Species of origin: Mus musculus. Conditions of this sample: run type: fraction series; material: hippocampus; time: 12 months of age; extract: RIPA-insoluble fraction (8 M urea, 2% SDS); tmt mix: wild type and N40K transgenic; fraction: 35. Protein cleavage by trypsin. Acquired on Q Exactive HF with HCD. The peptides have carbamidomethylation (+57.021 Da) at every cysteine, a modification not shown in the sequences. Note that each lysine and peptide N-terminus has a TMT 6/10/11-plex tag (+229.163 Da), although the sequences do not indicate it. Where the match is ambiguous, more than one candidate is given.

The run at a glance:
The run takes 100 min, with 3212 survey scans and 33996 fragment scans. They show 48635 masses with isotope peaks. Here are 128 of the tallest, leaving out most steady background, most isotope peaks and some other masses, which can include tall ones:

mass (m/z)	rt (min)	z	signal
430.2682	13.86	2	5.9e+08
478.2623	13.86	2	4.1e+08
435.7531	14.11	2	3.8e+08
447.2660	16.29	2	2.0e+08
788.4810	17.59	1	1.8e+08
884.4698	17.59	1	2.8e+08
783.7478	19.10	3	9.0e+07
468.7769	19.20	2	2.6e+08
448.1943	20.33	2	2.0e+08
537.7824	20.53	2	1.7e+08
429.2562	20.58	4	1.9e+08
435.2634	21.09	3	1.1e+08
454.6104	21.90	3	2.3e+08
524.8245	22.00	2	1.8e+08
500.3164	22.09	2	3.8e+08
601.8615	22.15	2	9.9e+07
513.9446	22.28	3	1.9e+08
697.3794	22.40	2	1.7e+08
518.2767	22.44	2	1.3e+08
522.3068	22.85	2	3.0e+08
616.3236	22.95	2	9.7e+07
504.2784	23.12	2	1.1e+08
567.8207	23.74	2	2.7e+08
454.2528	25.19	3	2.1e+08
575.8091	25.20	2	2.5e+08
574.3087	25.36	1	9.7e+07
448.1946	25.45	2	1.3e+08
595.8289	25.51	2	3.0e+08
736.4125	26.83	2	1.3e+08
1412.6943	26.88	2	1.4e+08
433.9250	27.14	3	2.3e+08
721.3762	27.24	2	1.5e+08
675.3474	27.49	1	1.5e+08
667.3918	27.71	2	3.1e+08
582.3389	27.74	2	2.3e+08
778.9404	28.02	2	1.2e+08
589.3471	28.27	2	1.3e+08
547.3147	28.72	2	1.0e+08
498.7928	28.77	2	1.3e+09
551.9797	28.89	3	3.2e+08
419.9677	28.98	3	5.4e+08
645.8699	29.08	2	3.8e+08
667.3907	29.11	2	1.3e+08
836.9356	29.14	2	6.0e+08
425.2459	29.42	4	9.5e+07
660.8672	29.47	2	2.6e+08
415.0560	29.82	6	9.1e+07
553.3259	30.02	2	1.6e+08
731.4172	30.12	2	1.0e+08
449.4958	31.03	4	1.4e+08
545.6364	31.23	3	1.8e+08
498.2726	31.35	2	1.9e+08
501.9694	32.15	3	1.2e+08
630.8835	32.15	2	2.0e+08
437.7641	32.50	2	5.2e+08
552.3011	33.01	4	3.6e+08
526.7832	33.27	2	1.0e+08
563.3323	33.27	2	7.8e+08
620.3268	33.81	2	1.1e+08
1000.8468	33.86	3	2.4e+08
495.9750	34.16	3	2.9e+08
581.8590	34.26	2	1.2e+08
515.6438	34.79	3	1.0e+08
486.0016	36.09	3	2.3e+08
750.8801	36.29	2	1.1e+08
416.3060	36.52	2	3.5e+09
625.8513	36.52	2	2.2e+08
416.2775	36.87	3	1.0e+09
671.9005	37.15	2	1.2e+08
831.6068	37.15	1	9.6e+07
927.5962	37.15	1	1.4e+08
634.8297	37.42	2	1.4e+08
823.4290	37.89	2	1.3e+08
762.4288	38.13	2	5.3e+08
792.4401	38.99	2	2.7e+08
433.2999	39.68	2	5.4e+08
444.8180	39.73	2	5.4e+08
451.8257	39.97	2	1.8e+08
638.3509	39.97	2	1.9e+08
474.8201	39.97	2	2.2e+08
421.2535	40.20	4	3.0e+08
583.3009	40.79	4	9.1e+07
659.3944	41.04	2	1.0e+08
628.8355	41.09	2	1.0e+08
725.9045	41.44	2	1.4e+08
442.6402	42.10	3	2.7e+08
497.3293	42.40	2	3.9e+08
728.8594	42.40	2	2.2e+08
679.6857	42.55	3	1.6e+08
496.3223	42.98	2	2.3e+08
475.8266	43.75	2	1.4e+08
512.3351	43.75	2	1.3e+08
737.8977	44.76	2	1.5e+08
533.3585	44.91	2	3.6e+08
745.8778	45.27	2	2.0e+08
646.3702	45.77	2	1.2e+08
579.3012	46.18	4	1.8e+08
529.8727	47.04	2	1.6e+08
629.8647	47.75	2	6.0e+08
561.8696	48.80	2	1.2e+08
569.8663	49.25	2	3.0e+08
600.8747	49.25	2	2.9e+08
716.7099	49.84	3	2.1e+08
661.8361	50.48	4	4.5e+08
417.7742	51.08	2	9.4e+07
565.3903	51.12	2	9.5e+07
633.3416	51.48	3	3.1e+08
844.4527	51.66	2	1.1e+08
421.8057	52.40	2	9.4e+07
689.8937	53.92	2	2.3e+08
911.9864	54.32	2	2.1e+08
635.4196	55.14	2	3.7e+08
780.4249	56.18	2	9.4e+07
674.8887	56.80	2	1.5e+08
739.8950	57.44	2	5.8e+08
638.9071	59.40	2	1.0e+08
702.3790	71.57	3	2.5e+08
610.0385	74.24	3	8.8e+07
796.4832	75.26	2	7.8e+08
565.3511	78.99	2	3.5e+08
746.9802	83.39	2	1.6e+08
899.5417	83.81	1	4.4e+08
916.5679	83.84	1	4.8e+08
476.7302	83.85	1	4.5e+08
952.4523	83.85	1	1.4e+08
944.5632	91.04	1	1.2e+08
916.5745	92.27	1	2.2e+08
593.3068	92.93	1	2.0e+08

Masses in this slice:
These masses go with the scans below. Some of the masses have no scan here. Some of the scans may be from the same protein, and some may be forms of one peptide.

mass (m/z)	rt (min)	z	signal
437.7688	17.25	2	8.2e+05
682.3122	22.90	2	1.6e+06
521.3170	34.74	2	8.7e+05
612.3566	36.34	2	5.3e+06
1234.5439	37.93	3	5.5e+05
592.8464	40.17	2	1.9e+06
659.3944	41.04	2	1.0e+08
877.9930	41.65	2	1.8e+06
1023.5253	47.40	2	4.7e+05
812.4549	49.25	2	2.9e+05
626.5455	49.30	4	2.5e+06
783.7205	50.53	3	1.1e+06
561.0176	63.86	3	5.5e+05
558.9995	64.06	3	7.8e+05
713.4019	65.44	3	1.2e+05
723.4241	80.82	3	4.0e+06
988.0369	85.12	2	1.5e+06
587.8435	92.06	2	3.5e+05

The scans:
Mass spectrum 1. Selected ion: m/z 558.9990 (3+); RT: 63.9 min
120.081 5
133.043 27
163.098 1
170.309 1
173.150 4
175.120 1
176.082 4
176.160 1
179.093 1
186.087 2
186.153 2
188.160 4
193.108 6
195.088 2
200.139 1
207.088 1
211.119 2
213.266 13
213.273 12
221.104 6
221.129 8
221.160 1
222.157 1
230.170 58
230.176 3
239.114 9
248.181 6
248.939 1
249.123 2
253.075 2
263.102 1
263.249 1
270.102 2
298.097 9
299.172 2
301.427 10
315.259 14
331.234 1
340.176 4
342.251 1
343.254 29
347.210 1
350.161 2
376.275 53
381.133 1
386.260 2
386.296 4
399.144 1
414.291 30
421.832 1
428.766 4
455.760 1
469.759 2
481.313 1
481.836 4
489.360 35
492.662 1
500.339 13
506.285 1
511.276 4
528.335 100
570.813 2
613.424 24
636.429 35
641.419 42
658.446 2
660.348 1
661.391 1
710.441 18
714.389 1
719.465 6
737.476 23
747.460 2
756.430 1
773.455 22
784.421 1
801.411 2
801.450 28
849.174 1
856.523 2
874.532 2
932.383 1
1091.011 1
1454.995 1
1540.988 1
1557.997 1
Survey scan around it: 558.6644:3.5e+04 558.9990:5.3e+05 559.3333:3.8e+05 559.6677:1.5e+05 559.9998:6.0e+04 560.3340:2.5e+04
Candidate sequences:
1. IANLCHTFIK | 0.99
Ion assignments: 376.275 y1; 489.360 y2; 636.429 y3; 737.476 y4; 874.532 y5; 343.254 b1; 414.291 b2; 528.335 b3; 641.419 b4; 801.450 b5; 469.759 b6++; 719.465 y4-H2O; 856.523 y5-H2O; 428.766 y5-H2O++; 784.421 b5-NH3; 511.276 b7-H2O++; 315.259 a1; 386.296 a2; 500.339 a3; 613.424 a4; 773.455 a5; 186.087 internal AN; 211.119 internal HT-CO; 221.104 internal HT-H2O; 221.129 internal TF-CO; 239.114 internal HT; 249.123 internal TF; 270.102 internal CH-CO; 298.097 internal CH; 299.172 internal ANL; 381.133 internal CHT-H2O; 399.144 internal CHT; 120.081 immonium F; 133.043 immonium C(cam); 230.170 cleaved tag

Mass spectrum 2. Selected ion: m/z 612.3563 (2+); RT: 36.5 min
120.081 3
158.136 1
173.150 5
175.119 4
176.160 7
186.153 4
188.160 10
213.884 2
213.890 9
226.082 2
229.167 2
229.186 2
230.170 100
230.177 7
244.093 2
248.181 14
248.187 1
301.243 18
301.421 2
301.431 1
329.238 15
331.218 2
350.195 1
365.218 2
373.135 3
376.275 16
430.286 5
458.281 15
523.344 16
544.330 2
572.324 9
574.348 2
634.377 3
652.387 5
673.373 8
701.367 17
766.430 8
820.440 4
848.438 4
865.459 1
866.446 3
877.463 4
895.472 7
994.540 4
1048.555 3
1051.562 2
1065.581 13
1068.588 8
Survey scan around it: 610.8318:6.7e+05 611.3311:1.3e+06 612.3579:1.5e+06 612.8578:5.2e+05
Candidate sequences:
1. VEDGAFK | 0.75
Ion assignments: 376.275 y1; 523.344 y2; 766.430 y5; 895.472 y6; 329.238 b1; 458.281 b2; 701.367 b5; 848.438 b6; 634.377 y4-NH3; 877.463 y6-H2O; 301.243 a1; 430.286 a2; 673.373 a5; 820.440 a6; 244.093 internal DGA; 373.135 internal EDGA; 120.081 immonium F; 230.170 cleaved tag

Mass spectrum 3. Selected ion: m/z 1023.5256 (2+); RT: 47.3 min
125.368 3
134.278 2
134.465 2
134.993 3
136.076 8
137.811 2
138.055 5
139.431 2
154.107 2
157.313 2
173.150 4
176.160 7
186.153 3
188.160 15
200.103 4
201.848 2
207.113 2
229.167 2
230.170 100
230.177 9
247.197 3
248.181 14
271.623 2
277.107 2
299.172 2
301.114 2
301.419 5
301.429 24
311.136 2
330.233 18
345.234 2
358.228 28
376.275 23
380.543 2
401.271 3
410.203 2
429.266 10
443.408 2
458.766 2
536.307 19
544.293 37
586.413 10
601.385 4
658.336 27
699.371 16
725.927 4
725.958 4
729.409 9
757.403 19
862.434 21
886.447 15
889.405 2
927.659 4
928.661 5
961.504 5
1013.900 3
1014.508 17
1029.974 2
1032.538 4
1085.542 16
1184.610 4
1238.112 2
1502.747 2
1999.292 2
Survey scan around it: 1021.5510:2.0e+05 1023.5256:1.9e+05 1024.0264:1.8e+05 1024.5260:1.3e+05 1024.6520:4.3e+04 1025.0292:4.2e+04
Candidate sequences:
1. QADNVEQAVYYCK | 0.99
Ion assignments: 376.275 y1; 536.307 y2; 699.371 y3; 862.434 y4; 961.504 y5; 1032.538 y6; 1502.747 y10; 358.228 b1; 429.266 b2; 544.293 b3; 658.336 b4; 757.403 b5; 886.447 b6; 1014.508 b7; 1085.542 b8; 1184.610 b9; 330.233 a1; 401.271 a2; 729.409 a5; 200.103 internal QA; 299.172 internal QAV; 301.114 internal ADN; 136.076 immonium Y; 230.170 cleaved tag

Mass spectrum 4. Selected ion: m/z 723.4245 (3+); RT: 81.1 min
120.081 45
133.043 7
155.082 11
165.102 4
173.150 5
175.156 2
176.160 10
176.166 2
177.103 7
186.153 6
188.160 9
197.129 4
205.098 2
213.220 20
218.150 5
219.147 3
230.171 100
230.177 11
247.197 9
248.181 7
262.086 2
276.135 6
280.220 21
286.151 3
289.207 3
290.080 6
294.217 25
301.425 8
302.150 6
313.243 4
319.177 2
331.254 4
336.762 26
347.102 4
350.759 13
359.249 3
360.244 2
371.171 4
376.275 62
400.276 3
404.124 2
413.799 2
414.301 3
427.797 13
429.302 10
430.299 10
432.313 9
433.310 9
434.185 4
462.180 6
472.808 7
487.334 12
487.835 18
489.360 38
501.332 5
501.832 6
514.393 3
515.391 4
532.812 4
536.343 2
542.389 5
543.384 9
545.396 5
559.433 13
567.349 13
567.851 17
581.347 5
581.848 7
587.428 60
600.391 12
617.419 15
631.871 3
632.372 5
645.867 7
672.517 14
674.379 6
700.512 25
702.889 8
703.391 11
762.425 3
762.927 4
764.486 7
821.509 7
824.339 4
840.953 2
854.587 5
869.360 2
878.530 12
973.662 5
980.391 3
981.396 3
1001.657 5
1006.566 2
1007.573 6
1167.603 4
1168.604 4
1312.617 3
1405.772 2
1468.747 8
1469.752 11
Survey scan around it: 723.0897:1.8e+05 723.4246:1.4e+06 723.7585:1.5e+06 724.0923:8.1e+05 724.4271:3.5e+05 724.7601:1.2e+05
Candidate sequences:
1. KIPGFCEGGFQIK | 0.99
Ion assignments: 376.275 y1; 489.360 y2; 617.419 y3; 764.486 y4; 821.509 y5; 878.530 y6; 1007.573 y7; 1167.603 y8; 1468.747 y11; 587.428 b1; 294.217 b1++; 700.512 b2; 350.759 b2++; 854.587 b4; 427.797 b4++; 1001.657 b5; 501.332 b5++; 581.347 b6++; 645.867 b7++; 674.379 b8++; 702.889 b9++; 359.249 y1-NH3; 600.391 y3-NH3; 559.433 a1; 672.517 a2; 973.662 a5; 155.082 internal PG; 177.103 internal GF-CO; 205.098 internal GF; 262.086 internal CE-CO; 276.135 internal FQ; 290.080 internal CE; 302.150 internal PGF; 347.102 internal CEG; 404.124 internal CEGG; 462.180 internal PGFC; 120.081 immonium F; 133.043 immonium C(cam); 230.171 cleaved tag; 581.848 b6++ isotope; 703.391 b9++ isotope; 1168.604 y8 isotope; 1469.752 y11 isotope

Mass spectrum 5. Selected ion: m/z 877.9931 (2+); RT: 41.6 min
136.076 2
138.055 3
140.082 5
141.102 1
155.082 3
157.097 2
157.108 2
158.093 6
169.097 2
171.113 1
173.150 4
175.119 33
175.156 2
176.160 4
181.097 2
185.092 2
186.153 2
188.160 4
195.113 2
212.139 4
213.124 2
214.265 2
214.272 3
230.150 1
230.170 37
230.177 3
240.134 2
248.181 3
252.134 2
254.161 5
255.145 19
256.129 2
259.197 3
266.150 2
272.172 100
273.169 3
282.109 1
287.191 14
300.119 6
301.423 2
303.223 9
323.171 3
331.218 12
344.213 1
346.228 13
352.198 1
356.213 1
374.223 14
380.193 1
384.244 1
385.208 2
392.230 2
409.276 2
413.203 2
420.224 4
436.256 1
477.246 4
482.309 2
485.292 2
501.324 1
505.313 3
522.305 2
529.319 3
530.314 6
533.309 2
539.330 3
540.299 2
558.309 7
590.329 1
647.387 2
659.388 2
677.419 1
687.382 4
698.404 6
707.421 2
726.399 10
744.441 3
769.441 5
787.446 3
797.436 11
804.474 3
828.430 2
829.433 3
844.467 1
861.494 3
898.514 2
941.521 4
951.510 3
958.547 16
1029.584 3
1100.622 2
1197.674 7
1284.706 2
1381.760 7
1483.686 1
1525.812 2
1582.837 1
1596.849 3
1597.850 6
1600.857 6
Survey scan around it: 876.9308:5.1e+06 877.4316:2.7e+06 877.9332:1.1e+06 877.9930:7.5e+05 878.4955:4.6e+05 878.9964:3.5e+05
Candidate sequences:
1. GSPSPAAPGPPAGPLPR | 0.99
Ion assignments: 175.119 y1; 272.172 y2; 482.309 y4; 539.330 y5; 707.421 y7; 804.474 y8; 861.494 y9; 958.547 y10; 1029.584 y11; 1100.622 y12; 1197.674 y13; 1284.706 y14; 1381.760 y15; 287.191 b1; 374.223 b2; 558.309 b4; 726.399 b6; 797.436 b7; 951.510 b9; 157.108 y1-H2O; 158.093 y1-NH3; 254.161 y2-H2O; 255.145 y2-NH3; 522.305 y5-NH3; 787.446 y8-NH3; 844.467 y9-NH3; 941.521 y10-NH3; 356.213 b2-H2O; 540.299 b4-H2O; 259.197 a1; 346.228 a2; 530.314 a4; 698.404 a6; 769.441 a7; 141.102 internal PA-CO; 155.082 internal PG; 157.097 internal SP-CO; 169.097 internal PA; 185.092 internal SP; 195.113 internal PP; 240.134 internal PAA; 252.134 internal PGP; 256.129 internal SPA; 266.150 internal PPA; 323.171 internal APGP; 420.224 internal PGPPA; 436.256 internal PAGPL; 477.246 internal PGPPAG; 533.309 internal PPAGPL; 230.170 cleaved tag

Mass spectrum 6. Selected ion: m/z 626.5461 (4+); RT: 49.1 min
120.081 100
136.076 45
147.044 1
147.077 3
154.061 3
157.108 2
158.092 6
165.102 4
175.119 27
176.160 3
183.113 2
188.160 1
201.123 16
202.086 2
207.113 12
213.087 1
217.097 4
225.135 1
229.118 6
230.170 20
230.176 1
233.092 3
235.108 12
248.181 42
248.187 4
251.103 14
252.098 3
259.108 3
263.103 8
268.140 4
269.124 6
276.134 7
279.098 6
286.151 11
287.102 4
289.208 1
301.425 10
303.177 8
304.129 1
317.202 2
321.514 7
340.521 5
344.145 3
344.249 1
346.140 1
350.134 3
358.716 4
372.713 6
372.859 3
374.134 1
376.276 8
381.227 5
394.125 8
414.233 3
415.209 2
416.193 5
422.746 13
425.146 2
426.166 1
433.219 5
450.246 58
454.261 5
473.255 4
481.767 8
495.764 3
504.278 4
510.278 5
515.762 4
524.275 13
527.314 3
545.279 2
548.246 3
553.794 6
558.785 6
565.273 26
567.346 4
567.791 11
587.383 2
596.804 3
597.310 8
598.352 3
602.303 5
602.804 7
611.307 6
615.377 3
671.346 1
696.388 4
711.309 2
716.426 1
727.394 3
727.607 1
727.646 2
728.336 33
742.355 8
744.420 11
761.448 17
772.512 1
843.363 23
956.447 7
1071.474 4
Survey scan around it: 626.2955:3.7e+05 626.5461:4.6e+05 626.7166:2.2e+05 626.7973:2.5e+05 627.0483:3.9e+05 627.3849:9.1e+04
Candidate sequences:
1. RSAAEM(ox)YGSSFDLDYDFQR | 0.90
Ion assignments: 175.119 y1; 303.177 y2; 450.246 y3; 565.273 y4; 728.336 y5; 843.363 y6; 956.447 y7; 1071.474 y8; 615.377 b4; 744.420 b5; 372.713 b5++; 157.108 y1-H2O; 158.092 y1-NH3; 286.151 y2-NH3; 433.219 y3-NH3; 548.246 y4-NH3; 711.309 y5-NH3; 527.314 b3-NH3; 598.352 b4-NH3; 727.394 b5-NH3; 587.383 a4; 716.426 a5; 201.123 internal DL-CO; 207.113 internal SF-CO; 217.097 internal SF-H2O; 229.118 internal DL; 235.108 internal SF; 251.103 internal DY-CO; 263.103 internal FD; 276.134 internal FQ; 279.098 internal DY; 344.145 internal DLD; 350.134 internal SFD; 394.125 internal DYD; 426.166 internal YDF; 120.081 immonium F; 136.076 immonium Y; 230.170 cleaved tag

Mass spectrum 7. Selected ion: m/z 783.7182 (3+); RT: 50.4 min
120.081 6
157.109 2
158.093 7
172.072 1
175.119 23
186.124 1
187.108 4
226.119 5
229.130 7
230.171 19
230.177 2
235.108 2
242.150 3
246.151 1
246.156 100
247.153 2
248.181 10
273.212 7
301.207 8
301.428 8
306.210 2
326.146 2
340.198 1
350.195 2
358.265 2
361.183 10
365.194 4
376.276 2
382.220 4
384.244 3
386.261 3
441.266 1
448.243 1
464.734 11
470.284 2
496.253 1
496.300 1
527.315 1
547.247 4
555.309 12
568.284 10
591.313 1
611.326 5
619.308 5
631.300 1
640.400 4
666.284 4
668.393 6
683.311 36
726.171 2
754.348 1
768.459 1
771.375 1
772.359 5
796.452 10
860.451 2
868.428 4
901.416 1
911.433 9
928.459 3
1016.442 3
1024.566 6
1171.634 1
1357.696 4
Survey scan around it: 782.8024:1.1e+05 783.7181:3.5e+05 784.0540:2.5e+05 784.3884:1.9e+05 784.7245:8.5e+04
Candidate sequences:
1. AM(ox)GNLQIDFADPQRADDAR | 0.99
Ion assignments: 175.119 y1; 246.156 y2; 361.183 y3; 547.247 y5; 928.459 y8; 464.734 y8++; 631.300 y11++; 301.207 b1; 448.243 b2; 619.308 b4; 860.451 b6; 157.109 y1-H2O; 158.093 y1-NH3; 229.130 y2-NH3; 911.433 y8-NH3; 384.244 b2-CH4SO; 441.266 b3-CH4SO; 555.309 b4-CH4SO; 668.393 b5-CH4SO; 796.452 b6-CH4SO; 1024.566 b8-CH4SO; 1171.634 b9-CH4SO; 1357.696 b11-CH4SO; 273.212 a1; 591.313 a4; 172.072 internal GN; 226.119 internal PQ; 242.150 internal LQ; 382.220 internal PQR; 568.284 internal PQRAD; 683.311 internal PQRADD; 120.081 immonium F; 230.171 cleaved tag

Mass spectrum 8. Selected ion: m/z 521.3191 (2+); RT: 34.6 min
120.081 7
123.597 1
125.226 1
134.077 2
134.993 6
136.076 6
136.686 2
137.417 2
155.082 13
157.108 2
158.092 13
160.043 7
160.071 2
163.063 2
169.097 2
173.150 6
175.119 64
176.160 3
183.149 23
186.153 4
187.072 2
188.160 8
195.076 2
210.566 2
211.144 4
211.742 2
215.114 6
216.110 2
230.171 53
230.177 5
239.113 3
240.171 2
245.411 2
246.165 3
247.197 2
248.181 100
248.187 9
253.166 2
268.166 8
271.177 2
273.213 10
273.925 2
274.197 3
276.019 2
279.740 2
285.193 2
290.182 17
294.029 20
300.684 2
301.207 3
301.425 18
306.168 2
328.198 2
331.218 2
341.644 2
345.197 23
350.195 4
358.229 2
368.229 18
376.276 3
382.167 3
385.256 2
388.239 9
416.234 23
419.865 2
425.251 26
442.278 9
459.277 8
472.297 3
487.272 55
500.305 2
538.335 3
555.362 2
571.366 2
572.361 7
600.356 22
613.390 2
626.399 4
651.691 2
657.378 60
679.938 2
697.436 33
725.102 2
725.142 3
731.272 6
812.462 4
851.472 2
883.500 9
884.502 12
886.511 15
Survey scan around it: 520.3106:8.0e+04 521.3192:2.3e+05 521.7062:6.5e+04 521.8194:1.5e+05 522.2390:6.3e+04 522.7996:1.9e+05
Candidate sequences:
1. DAALGPIR | 0.99
Ion assignments: 175.119 y1; 385.256 y3; 442.278 y4; 555.362 y5; 626.399 y6; 697.436 y7; 345.197 b1; 416.234 b2; 487.272 b3; 600.356 b4; 657.378 b5; 157.108 y1-H2O; 158.092 y1-NH3; 271.177 y2-NH3; 368.229 y3-NH3; 425.251 y4-NH3; 538.335 y5-NH3; 388.239 a2; 459.277 a3; 572.361 a4; 155.082 internal GP; 183.149 internal PI-CO; 211.144 internal PI; 268.166 internal LGP; 230.171 cleaved tag

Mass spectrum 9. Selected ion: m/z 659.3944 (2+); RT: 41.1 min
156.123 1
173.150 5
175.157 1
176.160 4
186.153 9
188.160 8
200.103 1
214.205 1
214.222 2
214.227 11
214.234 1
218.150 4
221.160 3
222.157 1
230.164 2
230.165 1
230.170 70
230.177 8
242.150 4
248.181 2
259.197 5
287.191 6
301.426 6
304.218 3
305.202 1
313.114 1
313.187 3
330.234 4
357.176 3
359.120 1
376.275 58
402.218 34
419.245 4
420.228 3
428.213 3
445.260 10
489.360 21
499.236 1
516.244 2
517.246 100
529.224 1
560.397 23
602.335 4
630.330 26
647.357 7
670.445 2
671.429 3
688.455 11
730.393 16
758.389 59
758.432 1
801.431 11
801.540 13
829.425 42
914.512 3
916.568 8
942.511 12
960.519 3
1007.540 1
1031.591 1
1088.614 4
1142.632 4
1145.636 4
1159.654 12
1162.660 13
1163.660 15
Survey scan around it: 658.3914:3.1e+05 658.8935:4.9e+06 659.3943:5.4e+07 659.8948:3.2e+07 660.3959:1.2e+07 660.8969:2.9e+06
Candidate sequences:
1. GDDLQAIK | 0.99
Ion assignments: 376.275 y1; 489.360 y2; 560.397 y3; 688.455 y4; 801.540 y5; 916.568 y6; 1031.591 y7; 287.191 b1; 402.218 b2; 517.246 b3; 630.330 b4; 758.389 b5; 829.425 b6; 942.511 b7; 670.445 y4-H2O; 671.429 y4-NH3; 499.236 b3-H2O; 259.197 a1; 602.335 a4; 730.393 a5; 801.431 a6; 914.512 a7; 200.103 internal QA; 242.150 internal LQ; 313.187 internal LQA; 357.176 internal DLQ; 428.213 internal DLQA; 230.170 cleaved tag

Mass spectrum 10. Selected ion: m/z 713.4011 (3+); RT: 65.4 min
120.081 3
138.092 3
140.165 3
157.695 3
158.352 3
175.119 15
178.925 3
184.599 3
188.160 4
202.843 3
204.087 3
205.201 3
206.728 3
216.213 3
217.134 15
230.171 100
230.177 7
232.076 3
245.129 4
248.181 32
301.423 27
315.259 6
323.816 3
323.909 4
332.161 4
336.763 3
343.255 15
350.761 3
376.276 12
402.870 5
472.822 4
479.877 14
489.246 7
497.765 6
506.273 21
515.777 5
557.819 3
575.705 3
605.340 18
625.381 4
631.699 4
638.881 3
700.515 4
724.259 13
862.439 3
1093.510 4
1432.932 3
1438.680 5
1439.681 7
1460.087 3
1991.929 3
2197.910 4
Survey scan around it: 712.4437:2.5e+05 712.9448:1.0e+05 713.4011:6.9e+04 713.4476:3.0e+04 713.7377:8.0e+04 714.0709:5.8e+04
Candidate sequences:
1. IKPFTACQEVPFSR | 0.99
Ion assignments: 175.119 y1; 506.273 y4; 605.340 y5; 862.439 y7; 1093.510 y9; 1438.680 y12; 343.255 b1; 700.515 b2; 350.761 b2++; 472.822 b4++; 638.881 b7++; 489.246 y4-NH3; 245.129 y4-NH3++; 315.259 a1; 332.161 internal PFS; 120.081 immonium F; 230.171 cleaved tag; 1439.681 y12 isotope

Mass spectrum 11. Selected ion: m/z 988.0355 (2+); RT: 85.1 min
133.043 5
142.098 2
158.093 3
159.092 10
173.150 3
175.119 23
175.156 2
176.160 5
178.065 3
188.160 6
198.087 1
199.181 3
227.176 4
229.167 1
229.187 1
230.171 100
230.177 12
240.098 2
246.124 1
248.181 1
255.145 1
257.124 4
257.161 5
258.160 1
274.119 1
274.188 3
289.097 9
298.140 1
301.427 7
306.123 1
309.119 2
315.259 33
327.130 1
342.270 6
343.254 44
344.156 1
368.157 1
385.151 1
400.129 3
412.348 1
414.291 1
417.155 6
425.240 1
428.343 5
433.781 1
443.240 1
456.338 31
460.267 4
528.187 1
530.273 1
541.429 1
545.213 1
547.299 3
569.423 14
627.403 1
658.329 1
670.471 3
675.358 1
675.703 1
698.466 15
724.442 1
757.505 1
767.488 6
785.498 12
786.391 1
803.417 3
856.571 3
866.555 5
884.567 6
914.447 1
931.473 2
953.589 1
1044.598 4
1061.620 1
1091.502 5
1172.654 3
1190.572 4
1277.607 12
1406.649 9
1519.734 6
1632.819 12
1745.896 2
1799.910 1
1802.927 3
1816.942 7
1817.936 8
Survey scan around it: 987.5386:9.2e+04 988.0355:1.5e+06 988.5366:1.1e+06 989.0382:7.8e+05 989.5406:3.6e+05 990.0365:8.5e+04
Candidate sequences:
1. ILLESVCQQQSWVR | 0.99
Ion assignments: 175.119 y1; 274.188 y2; 460.267 y3; 547.299 y4; 675.358 y5; 803.417 y6; 931.473 y7; 1091.502 y8; 1190.572 y9; 1277.607 y10; 1406.649 y11; 1519.734 y12; 1632.819 y13; 343.254 b1; 456.338 b2; 569.423 b3; 698.466 b4; 785.498 b5; 884.567 b6; 1044.598 b7; 1172.654 b8; 158.093 y1-NH3; 257.161 y2-NH3; 443.240 y3-NH3; 530.273 y4-NH3; 658.329 y5-NH3; 786.391 y6-NH3; 914.447 y7-NH3; 767.488 b5-H2O; 866.555 b6-H2O; 315.259 a1; 428.343 a2; 541.429 a3; 670.471 a4; 757.505 a5; 856.571 a6; 199.181 internal LL-CO; 227.176 internal LL; 246.124 internal SW-CO; 257.124 internal QQ; 274.119 internal SW; 289.097 internal CQ; 344.156 internal QQS; 417.155 internal CQQ; 545.213 internal CQQQ; 133.043 immonium C(cam); 159.092 immonium W; 230.171 cleaved tag

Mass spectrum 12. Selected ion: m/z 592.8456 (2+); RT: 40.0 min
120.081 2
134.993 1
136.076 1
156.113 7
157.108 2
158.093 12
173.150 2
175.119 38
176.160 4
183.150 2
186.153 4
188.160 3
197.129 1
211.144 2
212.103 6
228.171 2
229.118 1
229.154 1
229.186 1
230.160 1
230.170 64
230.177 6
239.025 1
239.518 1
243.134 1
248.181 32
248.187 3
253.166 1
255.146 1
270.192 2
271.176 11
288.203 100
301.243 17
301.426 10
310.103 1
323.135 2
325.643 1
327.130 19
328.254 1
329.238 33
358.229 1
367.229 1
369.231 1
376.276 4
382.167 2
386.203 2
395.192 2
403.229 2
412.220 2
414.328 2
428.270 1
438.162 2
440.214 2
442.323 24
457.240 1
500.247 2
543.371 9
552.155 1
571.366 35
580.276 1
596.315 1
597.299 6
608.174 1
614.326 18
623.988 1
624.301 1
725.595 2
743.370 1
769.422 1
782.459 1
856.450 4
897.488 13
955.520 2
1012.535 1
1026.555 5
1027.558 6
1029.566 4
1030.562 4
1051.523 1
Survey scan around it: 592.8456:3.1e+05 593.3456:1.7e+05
Candidate sequences:
1. VIEPNDLR | 0.99
Ion assignments: 175.119 y1; 288.203 y2; 403.229 y3; 614.326 y5; 743.370 y6; 856.450 y7; 329.238 b1; 442.323 b2; 571.366 b3; 782.459 b5; 897.488 b6; 157.108 y1-H2O; 158.093 y1-NH3; 270.192 y2-H2O; 271.176 y2-NH3; 386.203 y3-NH3; 500.247 y4-NH3; 596.315 y5-H2O; 597.299 y5-NH3; 301.243 a1; 414.328 a2; 543.371 a3; 212.103 internal PN; 229.118 internal DL; 243.134 internal IE; 327.130 internal PND; 440.214 internal PNDL; 230.170 cleaved tag

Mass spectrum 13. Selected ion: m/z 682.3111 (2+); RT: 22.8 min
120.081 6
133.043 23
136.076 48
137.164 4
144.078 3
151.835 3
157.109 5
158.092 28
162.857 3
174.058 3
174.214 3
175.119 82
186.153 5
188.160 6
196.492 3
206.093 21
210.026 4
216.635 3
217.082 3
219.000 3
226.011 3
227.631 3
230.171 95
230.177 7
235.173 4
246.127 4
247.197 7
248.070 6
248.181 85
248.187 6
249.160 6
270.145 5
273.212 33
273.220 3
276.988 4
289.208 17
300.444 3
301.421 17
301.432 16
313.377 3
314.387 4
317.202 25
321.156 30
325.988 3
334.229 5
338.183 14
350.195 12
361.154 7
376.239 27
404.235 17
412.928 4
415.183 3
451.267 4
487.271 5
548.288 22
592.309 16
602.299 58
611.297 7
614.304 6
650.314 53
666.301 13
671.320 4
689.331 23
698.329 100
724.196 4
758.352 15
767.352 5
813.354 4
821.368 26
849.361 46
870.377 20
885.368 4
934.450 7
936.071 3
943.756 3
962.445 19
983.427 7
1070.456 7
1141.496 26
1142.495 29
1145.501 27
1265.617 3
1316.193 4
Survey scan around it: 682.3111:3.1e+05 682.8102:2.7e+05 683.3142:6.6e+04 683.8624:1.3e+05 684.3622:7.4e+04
Candidate sequences:
1. SSM(ox)DSCLYR | 0.99
Ion assignments: 175.119 y1; 338.183 y2; 451.267 y3; 611.297 y4; 698.329 y5; 813.354 y6; 317.202 b1; 404.235 b2; 666.301 b4; 157.109 y1-H2O; 158.092 y1-NH3; 321.156 y2-NH3; 983.427 y8-CH4SO; 487.271 b3-CH4SO; 602.299 b4-CH4SO; 689.331 b5-CH4SO; 849.361 b6-CH4SO; 962.445 b7-CH4SO; 289.208 a1; 376.239 a2; 650.314 prec-CH4SO++; 361.154 internal SCL; 133.043 immonium C(cam); 136.076 immonium Y; 230.171 cleaved tag

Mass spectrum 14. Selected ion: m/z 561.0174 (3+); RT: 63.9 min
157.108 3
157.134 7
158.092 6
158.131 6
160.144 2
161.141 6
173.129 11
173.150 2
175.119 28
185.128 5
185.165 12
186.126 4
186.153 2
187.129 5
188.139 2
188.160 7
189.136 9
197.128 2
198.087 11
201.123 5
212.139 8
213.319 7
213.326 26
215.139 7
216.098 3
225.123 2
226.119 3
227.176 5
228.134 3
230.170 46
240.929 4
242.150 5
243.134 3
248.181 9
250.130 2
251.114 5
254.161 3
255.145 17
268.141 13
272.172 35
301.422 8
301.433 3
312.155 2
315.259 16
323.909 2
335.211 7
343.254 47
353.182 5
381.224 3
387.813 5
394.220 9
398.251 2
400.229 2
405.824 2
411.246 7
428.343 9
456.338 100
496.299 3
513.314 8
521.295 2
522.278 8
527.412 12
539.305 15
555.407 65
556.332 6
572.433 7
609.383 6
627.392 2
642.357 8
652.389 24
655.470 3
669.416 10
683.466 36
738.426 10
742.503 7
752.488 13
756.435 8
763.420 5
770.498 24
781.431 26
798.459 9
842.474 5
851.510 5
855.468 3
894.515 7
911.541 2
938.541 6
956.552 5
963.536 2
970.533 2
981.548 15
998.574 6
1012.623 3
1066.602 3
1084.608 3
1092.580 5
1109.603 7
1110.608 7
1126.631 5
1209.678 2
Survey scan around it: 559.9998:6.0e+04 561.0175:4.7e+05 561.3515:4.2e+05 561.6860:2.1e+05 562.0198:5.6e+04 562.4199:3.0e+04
Candidate sequences:
1. LLVQSIELQRPR | 0.99
Ion assignments: 175.119 y1; 272.172 y2; 556.332 y4; 669.416 y5; 335.211 y5++; 798.459 y6; 911.541 y7; 998.574 y8; 1126.631 y9; 343.254 b1; 456.338 b2; 555.407 b3; 683.466 b4; 770.498 b5; 1012.623 b7; 157.108 y1-H2O; 158.092 y1-NH3; 254.161 y2-H2O; 255.145 y2-NH3; 411.246 y3-NH3; 539.305 y4-NH3; 652.389 y5-NH3; 781.431 y6-NH3; 894.515 y7-NH3; 981.548 y8-NH3; 1109.603 y9-NH3; 752.488 b5-H2O; 315.259 a1; 428.343 a2; 527.412 a3; 655.470 a4; 742.503 a5; 173.129 internal SI-CO; 198.087 internal QS-H2O; 201.123 internal SI; 215.139 internal IE-CO; 216.098 internal QS; 225.123 internal IE-H2O; 228.134 internal VQ; 242.150 internal LQ; 243.134 internal IE; 398.251 internal LQR; 230.170 cleaved tag; 1110.608 y9-NH3 isotope

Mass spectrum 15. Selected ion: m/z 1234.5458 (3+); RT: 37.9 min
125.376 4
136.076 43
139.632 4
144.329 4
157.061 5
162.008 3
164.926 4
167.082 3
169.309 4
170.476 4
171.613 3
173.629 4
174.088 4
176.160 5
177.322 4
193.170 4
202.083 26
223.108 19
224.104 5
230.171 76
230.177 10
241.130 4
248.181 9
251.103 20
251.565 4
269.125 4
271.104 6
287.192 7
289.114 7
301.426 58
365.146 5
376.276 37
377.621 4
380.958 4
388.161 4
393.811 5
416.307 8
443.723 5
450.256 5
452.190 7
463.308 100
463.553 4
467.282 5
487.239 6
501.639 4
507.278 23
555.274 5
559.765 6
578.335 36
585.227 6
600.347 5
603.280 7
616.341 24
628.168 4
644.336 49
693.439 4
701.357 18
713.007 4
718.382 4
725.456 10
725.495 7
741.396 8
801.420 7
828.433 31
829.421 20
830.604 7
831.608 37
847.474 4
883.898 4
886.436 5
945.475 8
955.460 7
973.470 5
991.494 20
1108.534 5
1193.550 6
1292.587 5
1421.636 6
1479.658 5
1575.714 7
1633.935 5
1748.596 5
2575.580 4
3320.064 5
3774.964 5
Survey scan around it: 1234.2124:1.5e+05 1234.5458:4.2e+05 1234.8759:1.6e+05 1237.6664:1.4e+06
Candidate sequences:
1. GYGHGQGSYSSYSNSYNSPGGGGGSDYSYDSK via the M+1 peak | 0.90
Ion assignments: 376.276 y1; 463.308 y2; 578.335 y3; 741.396 y4; 828.433 y5; 991.494 y6; 1193.550 y8; 1421.636 y12; 1575.714 y14; 287.192 b1; 450.256 b2; 507.278 b3; 644.336 b4; 701.357 b5; 829.421 b6; 886.436 b7; 443.723 b7++; 973.470 b8; 487.239 b8++; 955.460 b8-H2O; 559.765 b9-H2O++; 603.280 b10-H2O++; 1292.587 b11-H2O; 616.341 a4; 801.420 a6; 945.475 a8; 174.088 internal SN-CO; 202.083 internal SN; 223.108 internal SY-CO; 251.103 internal SY; 269.125 internal PGGG; 271.104 internal SNS-H2O; 289.114 internal SNS; 365.146 internal YSN; 136.076 immonium Y; 230.171 cleaved tag

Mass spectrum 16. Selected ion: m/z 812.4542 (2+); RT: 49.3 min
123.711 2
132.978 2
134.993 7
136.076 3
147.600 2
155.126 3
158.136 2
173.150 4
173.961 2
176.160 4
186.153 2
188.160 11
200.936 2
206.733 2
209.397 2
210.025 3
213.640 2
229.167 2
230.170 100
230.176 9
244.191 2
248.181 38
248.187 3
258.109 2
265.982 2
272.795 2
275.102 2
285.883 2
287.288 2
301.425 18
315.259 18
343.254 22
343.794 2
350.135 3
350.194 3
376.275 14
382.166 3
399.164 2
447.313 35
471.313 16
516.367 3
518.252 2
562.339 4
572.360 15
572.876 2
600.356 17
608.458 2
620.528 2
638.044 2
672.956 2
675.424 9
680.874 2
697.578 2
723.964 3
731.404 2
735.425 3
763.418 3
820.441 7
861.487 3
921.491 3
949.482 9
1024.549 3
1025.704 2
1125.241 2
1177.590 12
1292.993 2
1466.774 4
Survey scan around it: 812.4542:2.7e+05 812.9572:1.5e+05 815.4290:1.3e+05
Candidate sequences:
1. IQEYGELDAK | 0.99
Ion assignments: 376.275 y1; 447.313 y2; 562.339 y3; 675.424 y4; 861.487 y6; 1024.549 y7; 343.254 b1; 471.313 b2; 600.356 b3; 763.418 b4; 820.441 b5; 949.482 b6; 1177.590 b8; 315.259 a1; 572.360 a3; 735.425 a4; 921.491 a6; 350.135 internal EYG; 136.076 immonium Y; 230.170 cleaved tag

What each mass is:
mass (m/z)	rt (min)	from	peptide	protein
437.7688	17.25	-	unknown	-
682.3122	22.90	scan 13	SSM(ox)DSCLYR	Tanc2
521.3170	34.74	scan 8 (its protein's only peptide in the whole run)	DAALGPIR	Spast (rests on one peptide)
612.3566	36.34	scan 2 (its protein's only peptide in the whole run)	VEDGAFK (uncertain)	Tlr8, if the peptide is right (rests on one peptide)
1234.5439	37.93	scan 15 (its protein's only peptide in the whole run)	GYGHGQGSYSSYSNSYNSPGGGGGSDYSYDSK via the M+1 peak	Ilf3 (rests on one peptide)
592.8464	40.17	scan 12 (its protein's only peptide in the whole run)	VIEPNDLR	Bclaf3 (rests on one peptide)
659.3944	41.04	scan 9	GDDLQAIK	Hnrnpc (or a close relative)
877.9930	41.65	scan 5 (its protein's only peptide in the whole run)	GSPSPAAPGPPAGPLPR	Carmil2 (or a close relative) (rests on one peptide)
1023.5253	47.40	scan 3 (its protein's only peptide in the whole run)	QADNVEQAVYYCK	Adnp (rests on one peptide)
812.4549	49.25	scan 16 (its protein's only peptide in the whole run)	IQEYGELDAK	Sdad1 (rests on one peptide)
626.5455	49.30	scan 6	RSAAEM(ox)YGSSFDLDYDFQR	Hnrnpc
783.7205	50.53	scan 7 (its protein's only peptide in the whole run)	AM(ox)GNLQIDFADPQRADDAR	Gnai2 (rests on one peptide)
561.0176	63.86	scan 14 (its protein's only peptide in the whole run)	LLVQSIELQRPR	Vps39 (rests on one peptide)
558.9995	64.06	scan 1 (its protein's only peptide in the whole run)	IANLCHTFIK	Eif2b1 (rests on one peptide)
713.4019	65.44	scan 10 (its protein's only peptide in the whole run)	IKPFTACQEVPFSR	Unc5d (rests on one peptide)
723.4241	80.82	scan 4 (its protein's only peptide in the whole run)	KIPGFCEGGFQIK	Serinc3 (rests on one peptide)
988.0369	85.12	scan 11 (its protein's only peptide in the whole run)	ILLESVCQQQSWVR	Rasal2 (rests on one peptide)
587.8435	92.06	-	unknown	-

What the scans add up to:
- Scans 6 and 9: 2 peptides of Isoform C1 of Heterogeneous nuclear ribonucleoproteins C1/C2 (Hnrnpc, Q9Z204-2). These scans cover residues 99-117 and 178-185 of its 300 residues. 1 of the peptides could also come from a close relative.